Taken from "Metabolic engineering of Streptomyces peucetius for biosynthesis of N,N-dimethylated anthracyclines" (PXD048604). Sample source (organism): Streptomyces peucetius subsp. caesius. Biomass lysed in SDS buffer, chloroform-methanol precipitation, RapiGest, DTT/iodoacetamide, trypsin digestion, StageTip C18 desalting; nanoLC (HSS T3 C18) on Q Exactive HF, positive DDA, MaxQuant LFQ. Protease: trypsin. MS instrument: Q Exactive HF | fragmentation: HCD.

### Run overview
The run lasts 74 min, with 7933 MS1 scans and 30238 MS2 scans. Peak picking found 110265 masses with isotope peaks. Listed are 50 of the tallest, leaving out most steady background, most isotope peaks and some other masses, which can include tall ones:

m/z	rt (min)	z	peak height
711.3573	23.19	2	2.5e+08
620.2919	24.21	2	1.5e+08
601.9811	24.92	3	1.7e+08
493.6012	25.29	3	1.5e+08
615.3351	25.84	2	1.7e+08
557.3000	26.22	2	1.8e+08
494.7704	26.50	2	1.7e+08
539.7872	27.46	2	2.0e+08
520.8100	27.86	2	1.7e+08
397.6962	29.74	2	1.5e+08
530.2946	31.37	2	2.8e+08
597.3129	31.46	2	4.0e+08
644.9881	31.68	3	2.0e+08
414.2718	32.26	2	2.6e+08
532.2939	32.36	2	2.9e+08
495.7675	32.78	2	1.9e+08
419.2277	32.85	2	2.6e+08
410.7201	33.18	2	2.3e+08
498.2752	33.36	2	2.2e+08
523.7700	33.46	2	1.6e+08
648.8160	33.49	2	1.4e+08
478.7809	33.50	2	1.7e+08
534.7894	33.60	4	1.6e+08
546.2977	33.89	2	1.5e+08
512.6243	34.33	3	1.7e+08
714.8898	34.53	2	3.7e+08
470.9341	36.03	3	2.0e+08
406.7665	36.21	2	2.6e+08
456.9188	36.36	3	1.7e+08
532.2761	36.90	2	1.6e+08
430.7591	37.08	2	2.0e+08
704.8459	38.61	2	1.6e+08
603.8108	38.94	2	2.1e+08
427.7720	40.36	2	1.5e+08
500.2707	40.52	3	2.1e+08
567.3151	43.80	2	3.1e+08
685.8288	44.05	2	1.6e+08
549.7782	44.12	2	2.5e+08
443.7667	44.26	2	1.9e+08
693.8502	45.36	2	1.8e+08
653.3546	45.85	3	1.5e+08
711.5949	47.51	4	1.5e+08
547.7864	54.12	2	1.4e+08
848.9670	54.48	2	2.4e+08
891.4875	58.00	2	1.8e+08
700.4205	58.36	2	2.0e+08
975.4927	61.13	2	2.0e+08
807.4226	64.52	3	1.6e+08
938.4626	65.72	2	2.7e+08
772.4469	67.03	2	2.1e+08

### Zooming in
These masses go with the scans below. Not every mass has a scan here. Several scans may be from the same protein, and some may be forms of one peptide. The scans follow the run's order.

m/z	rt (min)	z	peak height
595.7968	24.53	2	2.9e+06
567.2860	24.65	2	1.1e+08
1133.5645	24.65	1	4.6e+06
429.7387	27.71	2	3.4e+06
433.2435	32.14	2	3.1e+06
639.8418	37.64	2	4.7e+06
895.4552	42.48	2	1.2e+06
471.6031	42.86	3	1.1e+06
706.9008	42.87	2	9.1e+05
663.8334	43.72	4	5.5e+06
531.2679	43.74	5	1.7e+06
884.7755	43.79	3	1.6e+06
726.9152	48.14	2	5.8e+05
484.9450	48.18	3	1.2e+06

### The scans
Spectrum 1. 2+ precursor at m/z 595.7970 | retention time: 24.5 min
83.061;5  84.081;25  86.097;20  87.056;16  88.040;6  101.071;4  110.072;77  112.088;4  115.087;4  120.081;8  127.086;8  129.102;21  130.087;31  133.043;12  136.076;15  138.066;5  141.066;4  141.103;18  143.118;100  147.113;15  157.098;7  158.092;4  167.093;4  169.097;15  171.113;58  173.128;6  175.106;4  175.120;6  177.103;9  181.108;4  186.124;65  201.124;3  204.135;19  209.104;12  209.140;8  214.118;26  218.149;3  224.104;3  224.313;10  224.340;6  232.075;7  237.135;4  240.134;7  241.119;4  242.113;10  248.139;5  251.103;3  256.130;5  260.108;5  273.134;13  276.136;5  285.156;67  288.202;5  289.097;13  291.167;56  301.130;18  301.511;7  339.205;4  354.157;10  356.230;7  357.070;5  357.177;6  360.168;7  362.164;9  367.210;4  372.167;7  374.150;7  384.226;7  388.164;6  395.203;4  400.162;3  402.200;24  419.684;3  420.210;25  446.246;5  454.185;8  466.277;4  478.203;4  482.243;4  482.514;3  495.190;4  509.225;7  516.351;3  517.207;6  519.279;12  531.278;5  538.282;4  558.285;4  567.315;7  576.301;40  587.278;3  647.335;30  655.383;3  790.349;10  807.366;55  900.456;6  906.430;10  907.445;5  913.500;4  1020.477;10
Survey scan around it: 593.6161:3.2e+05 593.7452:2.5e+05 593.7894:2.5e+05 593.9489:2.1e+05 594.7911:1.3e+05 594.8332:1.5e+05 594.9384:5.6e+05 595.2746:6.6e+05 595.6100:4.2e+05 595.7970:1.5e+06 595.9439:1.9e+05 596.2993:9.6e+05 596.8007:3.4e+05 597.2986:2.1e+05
Interpreted peaks: {"204.135": "y1", "291.167": "y2", "420.210": "y3", "519.279": "y4", "576.301": "y5", "647.335": "y6", "807.366": "y7", "906.430": "y8", "1020.477": "y9", "171.113": "b2", "285.156": "b3", "384.226": "b4", "186.124": "y1-H2O", "402.200": "y3-H2O", "558.285": "y5-H2O", "790.349": "y7-NH3", "143.118": "a2", "356.230": "a4", "587.278": "precursor-NH3++", "129.102": "GV-CO internal", "157.098": "GV internal", "214.118": "VN internal", "232.075": "C(cam)A internal", "260.108": "VC(cam) internal", "289.097": "C(cam)AG internal", "357.177": "AGVE internal", "374.150": "NVC(cam) internal", "388.164": "VC(cam)AG internal", "87.056": "immonium N", "133.043": "immonium C(cam)"}
Top candidate: AVNVC(cam)AGVESK(cam) - 30% or AVNVC(cam)AGVE(cam)SK - 15%
The peaks do not settle the modification site.

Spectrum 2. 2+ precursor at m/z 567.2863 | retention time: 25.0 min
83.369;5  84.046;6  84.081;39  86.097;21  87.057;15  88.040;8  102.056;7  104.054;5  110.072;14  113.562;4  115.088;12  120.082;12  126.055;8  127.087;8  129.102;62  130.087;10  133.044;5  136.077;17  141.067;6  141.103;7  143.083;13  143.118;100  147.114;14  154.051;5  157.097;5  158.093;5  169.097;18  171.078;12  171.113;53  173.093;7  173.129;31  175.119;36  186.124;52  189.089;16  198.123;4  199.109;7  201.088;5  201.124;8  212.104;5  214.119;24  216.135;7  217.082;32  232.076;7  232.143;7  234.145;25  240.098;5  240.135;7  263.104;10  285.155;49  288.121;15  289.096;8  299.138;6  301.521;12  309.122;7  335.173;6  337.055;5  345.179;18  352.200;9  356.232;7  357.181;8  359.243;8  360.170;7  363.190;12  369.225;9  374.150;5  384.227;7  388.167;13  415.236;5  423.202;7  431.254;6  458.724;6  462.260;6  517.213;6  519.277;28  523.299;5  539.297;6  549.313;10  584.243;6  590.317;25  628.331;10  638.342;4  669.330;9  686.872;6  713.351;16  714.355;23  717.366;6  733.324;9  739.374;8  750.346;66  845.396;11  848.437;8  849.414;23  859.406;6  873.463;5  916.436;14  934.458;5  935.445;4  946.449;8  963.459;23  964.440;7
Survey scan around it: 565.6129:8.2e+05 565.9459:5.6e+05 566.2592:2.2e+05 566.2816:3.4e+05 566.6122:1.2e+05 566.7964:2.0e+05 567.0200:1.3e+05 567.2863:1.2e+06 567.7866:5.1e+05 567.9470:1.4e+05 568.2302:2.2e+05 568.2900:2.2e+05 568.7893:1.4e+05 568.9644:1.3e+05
Interpreted peaks: {"147.114": "y1", "234.145": "y2", "363.190": "y3", "462.260": "y4", "519.277": "y5", "590.317": "y6", "750.346": "y7", "849.414": "y8", "963.459": "y9", "171.113": "b2", "285.155": "b3", "384.227": "b4", "129.102": "y1-H2O", "130.087": "y1-NH3", "216.135": "y2-H2O", "345.179": "y3-H2O", "733.324": "y7-NH3", "143.118": "a2", "356.232": "a4", "289.096": "C(cam)AG internal", "374.150": "NVC(cam) internal", "388.167": "VC(cam)AG internal", "84.046": "immonium E-H2O", "84.081": "immonium K-NH3", "87.057": "immonium N", "102.056": "immonium E", "133.044": "immonium C(cam)"}
Top candidate: AVNVC(cam)AGVESK - 99%

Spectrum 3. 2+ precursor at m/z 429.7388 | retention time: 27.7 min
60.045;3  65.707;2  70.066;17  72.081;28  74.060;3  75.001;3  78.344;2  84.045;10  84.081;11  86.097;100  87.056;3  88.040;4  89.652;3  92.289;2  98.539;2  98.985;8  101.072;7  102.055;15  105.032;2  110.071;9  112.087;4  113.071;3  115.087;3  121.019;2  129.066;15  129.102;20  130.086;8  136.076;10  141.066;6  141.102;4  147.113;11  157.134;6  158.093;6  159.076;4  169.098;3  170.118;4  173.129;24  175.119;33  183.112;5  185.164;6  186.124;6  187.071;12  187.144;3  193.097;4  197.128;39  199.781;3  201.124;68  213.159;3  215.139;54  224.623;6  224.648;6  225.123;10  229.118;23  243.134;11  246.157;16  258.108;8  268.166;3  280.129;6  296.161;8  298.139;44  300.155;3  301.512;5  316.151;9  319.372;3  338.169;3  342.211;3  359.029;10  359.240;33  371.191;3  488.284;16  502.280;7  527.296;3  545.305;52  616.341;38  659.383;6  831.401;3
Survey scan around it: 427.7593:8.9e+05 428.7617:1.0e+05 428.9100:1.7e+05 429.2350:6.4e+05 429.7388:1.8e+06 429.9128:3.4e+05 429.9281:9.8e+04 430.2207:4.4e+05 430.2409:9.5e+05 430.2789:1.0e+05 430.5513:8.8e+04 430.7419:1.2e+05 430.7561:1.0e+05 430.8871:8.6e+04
Interpreted peaks: {"175.119": "y1", "246.157": "y2", "359.240": "y3", "488.284": "y4", "545.305": "y5", "616.341": "y6", "243.134": "b2", "371.191": "b4", "158.093": "y1-NH3", "342.211": "y3-NH3", "527.296": "y5-H2O", "225.123": "b2-H2O", "296.161": "b3-H2O", "102.055": "a1", "215.139": "a2", "101.072": "AG-CO internal", "129.066": "AG internal", "159.076": "GE-CO internal", "187.071": "GE internal", "258.108": "AGE internal", "300.155": "GEL internal", "84.045": "immonium E-H2O", "86.097": "immonium L/I", "112.087": "immonium R-NH3"}
Top candidate: ELAGELAR - 99%

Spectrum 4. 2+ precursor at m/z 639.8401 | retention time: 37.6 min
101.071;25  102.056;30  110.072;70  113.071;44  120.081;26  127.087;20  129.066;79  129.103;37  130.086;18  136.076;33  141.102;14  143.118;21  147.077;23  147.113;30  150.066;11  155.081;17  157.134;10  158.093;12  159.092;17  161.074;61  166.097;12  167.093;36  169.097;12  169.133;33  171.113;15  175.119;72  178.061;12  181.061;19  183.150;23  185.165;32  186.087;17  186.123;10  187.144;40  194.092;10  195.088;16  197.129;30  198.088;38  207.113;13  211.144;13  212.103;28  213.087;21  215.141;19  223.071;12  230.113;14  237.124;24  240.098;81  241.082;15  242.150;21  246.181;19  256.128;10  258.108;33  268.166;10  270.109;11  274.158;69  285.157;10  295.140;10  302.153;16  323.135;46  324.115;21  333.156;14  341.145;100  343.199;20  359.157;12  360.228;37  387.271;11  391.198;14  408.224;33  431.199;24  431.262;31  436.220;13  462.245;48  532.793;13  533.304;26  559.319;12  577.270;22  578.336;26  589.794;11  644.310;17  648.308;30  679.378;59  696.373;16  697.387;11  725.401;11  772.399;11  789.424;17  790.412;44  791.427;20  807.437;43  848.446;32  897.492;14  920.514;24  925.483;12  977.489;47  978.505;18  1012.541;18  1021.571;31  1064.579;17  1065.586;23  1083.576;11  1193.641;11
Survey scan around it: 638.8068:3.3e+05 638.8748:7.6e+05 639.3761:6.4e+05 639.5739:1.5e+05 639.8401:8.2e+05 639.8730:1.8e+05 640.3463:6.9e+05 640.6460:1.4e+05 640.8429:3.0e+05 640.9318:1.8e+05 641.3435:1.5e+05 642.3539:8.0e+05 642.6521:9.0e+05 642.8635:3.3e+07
Interpreted peaks: {"147.113": "y1", "246.181": "y2", "360.228": "y3", "431.262": "y4", "578.336": "y5", "679.378": "y6", "807.437": "y7", "920.514": "y8", "1021.571": "y9", "258.108": "b2", "359.157": "b3", "129.103": "y1-H2O", "130.086": "y1-NH3", "343.199": "y3-NH3", "789.424": "y7-H2O", "790.412": "y7-NH3", "240.098": "b2-H2O", "241.082": "b2-NH3", "341.145": "b3-H2O", "102.056": "a1", "230.113": "a2", "285.157": "ANV internal", "333.156": "FAN internal", "101.071": "immonium Q", "120.081": "immonium F"}
Top candidate: EQTLQTFANVK - 99%

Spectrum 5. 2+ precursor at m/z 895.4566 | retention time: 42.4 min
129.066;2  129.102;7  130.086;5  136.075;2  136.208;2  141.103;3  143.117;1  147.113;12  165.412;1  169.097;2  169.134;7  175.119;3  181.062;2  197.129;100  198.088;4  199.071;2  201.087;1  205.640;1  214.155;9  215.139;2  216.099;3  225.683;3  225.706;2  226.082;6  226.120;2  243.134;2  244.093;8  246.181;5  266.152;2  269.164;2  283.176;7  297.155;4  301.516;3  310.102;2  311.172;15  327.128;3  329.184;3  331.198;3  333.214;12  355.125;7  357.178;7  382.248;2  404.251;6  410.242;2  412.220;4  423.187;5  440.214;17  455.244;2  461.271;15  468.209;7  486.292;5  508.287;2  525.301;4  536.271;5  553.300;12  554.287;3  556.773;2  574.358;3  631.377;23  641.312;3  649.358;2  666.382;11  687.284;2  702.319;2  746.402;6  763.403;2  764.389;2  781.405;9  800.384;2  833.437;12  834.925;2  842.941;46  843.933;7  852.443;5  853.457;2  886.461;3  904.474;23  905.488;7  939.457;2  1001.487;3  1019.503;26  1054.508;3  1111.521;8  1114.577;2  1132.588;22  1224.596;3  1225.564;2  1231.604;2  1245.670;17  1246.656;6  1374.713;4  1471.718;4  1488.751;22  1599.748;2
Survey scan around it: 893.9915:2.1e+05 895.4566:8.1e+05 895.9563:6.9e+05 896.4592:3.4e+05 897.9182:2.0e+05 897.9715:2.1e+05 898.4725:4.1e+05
Interpreted peaks: none
Top candidate: no peptide assigned

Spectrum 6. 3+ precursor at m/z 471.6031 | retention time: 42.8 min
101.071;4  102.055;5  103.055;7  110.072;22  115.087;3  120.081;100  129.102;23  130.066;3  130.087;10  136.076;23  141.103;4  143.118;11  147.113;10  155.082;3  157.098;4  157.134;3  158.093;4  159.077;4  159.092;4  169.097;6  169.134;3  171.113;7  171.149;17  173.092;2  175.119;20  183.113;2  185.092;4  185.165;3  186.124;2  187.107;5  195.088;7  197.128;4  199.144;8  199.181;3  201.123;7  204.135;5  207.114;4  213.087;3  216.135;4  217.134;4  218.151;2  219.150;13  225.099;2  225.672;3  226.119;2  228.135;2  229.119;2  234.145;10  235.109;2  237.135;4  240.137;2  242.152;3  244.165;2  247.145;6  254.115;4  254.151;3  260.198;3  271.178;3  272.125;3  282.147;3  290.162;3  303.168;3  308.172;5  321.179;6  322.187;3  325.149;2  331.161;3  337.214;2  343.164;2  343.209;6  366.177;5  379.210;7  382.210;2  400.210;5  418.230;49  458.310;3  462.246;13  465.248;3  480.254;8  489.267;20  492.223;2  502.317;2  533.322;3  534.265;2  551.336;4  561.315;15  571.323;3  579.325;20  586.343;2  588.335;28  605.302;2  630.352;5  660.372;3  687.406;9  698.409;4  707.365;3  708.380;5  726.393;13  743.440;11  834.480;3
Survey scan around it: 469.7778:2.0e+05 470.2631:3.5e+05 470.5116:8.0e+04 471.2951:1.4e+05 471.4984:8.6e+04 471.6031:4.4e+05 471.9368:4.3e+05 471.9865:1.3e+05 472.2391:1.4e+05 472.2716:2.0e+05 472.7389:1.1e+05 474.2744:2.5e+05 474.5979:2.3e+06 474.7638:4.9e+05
Interpreted peaks: {"147.113": "y1", "234.145": "y2", "321.179": "y3", "418.230": "y4", "489.267": "y5", "588.335": "y6", "687.406": "y7", "834.480": "y8", "195.088": "b2", "308.172": "b3", "379.210": "b4", "480.254": "b5", "579.325": "b6", "726.393": "b7", "129.102": "y1-H2O", "130.087": "y1-NH3", "216.135": "y2-H2O", "303.168": "y3-H2O", "462.246": "b5-H2O", "561.315": "b6-H2O", "708.380": "b7-H2O", "141.103": "AP-CO internal", "143.118": "GL-CO internal", "155.082": "AT-H2O internal", "157.098": "PS-CO internal", "169.097": "AP internal", "171.113": "GL internal", "171.149": "VV-CO internal", "173.092": "AT internal", "183.113": "TV-H2O internal", "185.092": "PS internal", "199.144": "VV internal", "201.123": "TV internal", "219.150": "VF-CO internal", "242.152": "GLA internal", "247.145": "VF internal", "254.115": "PSS-H2O internal", "272.125": "PSS internal", "343.164": "APSS internal", "110.072": "immonium H", "120.081": "immonium F"}
Top candidate: HGLATVFVVAPSSK - 99%

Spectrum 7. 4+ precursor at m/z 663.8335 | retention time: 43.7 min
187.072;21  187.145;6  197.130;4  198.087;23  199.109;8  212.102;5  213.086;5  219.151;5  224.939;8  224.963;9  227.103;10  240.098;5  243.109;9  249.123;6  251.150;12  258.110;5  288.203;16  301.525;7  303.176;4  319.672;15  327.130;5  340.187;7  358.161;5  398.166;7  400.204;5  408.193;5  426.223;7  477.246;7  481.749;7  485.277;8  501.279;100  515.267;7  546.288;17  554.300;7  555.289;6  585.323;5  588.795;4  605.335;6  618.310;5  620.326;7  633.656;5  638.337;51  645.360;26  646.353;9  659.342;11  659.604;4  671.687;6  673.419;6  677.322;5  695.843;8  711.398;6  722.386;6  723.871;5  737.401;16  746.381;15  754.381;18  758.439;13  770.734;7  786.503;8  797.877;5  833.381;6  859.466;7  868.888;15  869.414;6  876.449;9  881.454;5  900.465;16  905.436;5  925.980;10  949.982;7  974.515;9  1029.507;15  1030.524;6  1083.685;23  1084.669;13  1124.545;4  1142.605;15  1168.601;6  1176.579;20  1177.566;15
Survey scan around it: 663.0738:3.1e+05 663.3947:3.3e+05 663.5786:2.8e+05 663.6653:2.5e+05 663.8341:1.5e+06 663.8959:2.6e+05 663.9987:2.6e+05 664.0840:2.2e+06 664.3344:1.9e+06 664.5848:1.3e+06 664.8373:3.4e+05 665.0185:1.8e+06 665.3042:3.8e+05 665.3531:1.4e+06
Interpreted peaks: {"303.176": "y2", "501.279": "y4", "638.337": "y5", "319.672": "y5++", "737.401": "y6", "900.465": "y7", "1029.507": "y8", "515.267": "y8++", "1176.579": "y9", "588.795": "y9++", "746.381": "y18+++", "620.326": "y5-H2O", "198.087": "b3-H2O", "327.130": "b4-H2O", "398.166": "b5-H2O", "240.098": "GEA-H2O internal", "258.110": "GEA internal", "340.187": "PEL internal", "358.161": "EDL internal", "477.246": "PELH internal"}
Top candidate: GTGEAPELHKEDLVFEYVHPTQR - 90%

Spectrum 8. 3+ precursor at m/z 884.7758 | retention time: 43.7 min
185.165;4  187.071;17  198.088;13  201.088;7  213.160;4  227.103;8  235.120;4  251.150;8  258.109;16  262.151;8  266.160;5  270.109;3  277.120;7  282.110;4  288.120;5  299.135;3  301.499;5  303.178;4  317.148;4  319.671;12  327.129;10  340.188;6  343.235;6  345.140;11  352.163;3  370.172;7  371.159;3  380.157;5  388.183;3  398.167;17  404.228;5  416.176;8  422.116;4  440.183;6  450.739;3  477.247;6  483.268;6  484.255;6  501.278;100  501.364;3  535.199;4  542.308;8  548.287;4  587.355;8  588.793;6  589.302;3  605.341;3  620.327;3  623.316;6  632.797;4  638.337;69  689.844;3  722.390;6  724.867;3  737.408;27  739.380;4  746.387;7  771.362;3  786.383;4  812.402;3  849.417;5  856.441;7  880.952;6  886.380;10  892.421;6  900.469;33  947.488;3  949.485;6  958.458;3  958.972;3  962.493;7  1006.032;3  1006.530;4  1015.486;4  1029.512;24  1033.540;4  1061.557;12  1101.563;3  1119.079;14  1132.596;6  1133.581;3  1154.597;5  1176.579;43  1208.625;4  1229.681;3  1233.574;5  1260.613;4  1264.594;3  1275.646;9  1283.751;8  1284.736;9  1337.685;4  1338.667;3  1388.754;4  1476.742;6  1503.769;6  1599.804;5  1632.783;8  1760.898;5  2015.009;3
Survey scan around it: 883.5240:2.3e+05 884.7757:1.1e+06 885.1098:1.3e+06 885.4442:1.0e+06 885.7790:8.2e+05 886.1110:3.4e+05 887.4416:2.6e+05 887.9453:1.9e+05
The same neutral mass as scan 7, in a different charge state and at about the same time. Shared peaks include that scan's y4, y5, y5++, y6, y7, y8, y9 and y9++.
Interpreted peaks: {"303.178": "y2", "404.228": "y3", "501.278": "y4", "638.337": "y5", "319.671": "y5++", "737.408": "y6", "900.469": "y7", "450.739": "y7++", "1029.512": "y8", "1176.579": "y9", "588.793": "y9++", "1275.646": "y10", "1388.754": "y11", "1503.769": "y12", "1632.783": "y13", "1760.898": "y14", "880.952": "y14++", "949.485": "y15++", "1006.032": "y16++", "1119.079": "y18++", "1154.597": "y19++", "345.140": "b4", "416.176": "b5", "892.421": "b9", "1264.594": "b12", "632.797": "b12++", "1476.742": "b14", "812.402": "b15++", "958.458": "b17++", "2015.009": "b18", "483.268": "y4-H2O", "484.255": "y4-NH3", "620.327": "y5-H2O", "1061.557": "y17-H2O++", "198.088": "b3-H2O", "327.129": "b4-H2O", "398.167": "b5-H2O", "317.148": "a4", "388.183": "a5", "185.165": "LV-CO internal", "187.071": "GE internal", "201.088": "EA internal", "213.160": "LV internal", "227.103": "PE internal", "235.120": "HP internal", "251.150": "LH internal", "258.109": "GEA internal", "266.160": "HK internal", "270.109": "TGE-H2O internal", "277.120": "FE internal", "288.120": "TGE internal", "340.188": "PEL internal", "440.183": "FEY internal", "477.247": "PELH internal", "605.341": "PELHK internal", "1006.530": "y16++ isotope"}
Top candidate: GTGEAPELHKEDLVFEYVHPTQR - 99%

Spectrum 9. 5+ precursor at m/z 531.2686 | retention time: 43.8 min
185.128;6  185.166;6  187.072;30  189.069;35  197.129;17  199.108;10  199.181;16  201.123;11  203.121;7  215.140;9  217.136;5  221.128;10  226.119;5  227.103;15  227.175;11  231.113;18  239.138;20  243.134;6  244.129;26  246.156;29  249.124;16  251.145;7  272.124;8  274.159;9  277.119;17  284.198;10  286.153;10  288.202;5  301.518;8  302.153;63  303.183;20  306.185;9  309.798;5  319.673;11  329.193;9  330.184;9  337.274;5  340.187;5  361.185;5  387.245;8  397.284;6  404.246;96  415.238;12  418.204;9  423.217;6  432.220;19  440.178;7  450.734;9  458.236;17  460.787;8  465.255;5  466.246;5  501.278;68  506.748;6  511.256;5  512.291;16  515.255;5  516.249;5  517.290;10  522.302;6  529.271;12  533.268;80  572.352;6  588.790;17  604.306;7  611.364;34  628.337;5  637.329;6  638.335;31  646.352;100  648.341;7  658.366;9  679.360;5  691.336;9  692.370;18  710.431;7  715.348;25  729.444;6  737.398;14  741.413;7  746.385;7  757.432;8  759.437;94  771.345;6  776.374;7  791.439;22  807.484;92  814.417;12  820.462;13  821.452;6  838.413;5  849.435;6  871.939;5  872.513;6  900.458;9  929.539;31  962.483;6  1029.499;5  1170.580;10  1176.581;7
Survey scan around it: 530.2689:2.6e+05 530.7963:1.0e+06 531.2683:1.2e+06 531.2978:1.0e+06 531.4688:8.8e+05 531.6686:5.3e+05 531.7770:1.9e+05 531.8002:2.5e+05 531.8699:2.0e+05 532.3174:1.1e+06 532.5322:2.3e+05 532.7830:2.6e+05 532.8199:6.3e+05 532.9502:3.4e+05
Same neutral mass as scan 8, at another charge and at about the same time. The peaks in common include scan 8's y5, y5++, y6, y7, y7++, y8, y9 and y9++.
Interpreted peaks: {"303.183": "y2", "501.278": "y4", "251.145": "y4++", "638.335": "y5", "319.673": "y5++", "737.398": "y6", "900.458": "y7", "450.734": "y7++", "1029.499": "y8", "515.255": "y8++", "1176.581": "y9", "588.790": "y9++", "746.385": "y18+++", "286.153": "y2-NH3", "506.748": "y8-NH3++", "871.939": "y14-H2O++"}
Top candidate: GTGEAPELHKEDLVFEYVHPTQR - 90%
Likely co-fragmented peptide: MGILLTEGAR/2 at m/z 530.80, with b2 189.069, y2 246.156, b3 302.153, b4 415.238, y4 432.220, y5 533.268, y6 646.352, y7 759.437, y8 872.513, y9 929.539

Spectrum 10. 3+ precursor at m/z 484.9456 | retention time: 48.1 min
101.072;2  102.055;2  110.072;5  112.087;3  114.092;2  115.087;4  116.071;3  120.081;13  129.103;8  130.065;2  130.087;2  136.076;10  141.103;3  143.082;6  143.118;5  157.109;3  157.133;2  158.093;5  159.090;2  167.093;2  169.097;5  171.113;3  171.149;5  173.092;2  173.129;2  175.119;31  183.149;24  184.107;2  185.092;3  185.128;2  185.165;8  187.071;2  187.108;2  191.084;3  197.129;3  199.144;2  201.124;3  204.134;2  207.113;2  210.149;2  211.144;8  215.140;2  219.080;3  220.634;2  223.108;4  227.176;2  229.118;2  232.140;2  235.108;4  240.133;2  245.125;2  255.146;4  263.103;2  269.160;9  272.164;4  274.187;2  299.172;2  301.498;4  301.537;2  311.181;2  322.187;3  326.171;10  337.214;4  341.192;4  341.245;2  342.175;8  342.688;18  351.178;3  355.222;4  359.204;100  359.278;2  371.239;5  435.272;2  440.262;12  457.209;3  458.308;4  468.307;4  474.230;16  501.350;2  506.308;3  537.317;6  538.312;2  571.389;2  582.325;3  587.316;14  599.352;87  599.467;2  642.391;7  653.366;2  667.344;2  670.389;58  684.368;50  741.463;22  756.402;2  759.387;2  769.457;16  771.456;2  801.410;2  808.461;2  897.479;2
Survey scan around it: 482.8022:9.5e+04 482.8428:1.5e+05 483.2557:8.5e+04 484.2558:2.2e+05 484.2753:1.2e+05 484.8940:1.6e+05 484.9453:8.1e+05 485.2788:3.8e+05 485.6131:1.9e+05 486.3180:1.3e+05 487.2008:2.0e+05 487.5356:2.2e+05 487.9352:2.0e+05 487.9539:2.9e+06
Interpreted peaks: {"175.119": "y1", "359.204": "y3", "474.230": "y4", "587.316": "y5", "684.368": "y6", "342.688": "y6++", "371.239": "b3", "599.352": "b5", "670.389": "b6", "769.457": "b7", "157.109": "y1-H2O", "158.093": "y1-NH3", "245.125": "y2-NH3", "341.192": "y3-H2O", "342.175": "y3-NH3", "457.209": "y4-NH3", "667.344": "y6-NH3", "582.325": "b5-NH3", "653.366": "b6-NH3", "642.391": "a6", "741.463": "a7", "143.118": "AV-CO internal", "171.113": "AV internal", "183.149": "PL-CO internal", "185.092": "PS internal", "187.071": "DA internal", "197.129": "VP internal", "201.124": "LD-CO internal", "211.144": "PL internal", "215.140": "TL internal", "227.176": "LL internal", "229.118": "LD internal", "326.171": "PLD internal", "112.087": "immonium R-NH3"}
Top candidate: RTLLDAVPLDPSR - 99%

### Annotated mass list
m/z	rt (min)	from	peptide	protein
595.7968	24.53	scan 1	AVNVC(cam)AGVESK(cam) (only a guess)	-
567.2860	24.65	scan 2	AVNVC(cam)AGVESK	-
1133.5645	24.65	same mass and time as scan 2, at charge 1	AVNVC(cam)AGVESK	-
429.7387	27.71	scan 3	ELAGELAR	trpA
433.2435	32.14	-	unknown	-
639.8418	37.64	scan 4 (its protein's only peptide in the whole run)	EQTLQTFANVK	RidA family protein (A0ABY6IAU0) (rests on one peptide)
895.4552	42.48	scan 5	unknown	-
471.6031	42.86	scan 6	HGLATVFVVAPSSK	trpA
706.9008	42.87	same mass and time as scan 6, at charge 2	HGLATVFVVAPSSK	trpA
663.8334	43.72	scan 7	GTGEAPELHKEDLVFEYVHPTQR	-
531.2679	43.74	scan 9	GTGEAPELHKEDLVFEYVHPTQR	-
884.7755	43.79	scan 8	GTGEAPELHKEDLVFEYVHPTQR	-
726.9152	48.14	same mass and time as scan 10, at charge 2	RTLLDAVPLDPSR	-
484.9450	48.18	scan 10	RTLLDAVPLDPSR	-

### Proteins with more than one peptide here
- Scans 3 and 6: 2 peptides of Tryptophan synthase alpha chain (trpA, A0ABY6I5R6). These scans cover residues 149-162 and 258-265 of its 271 residues.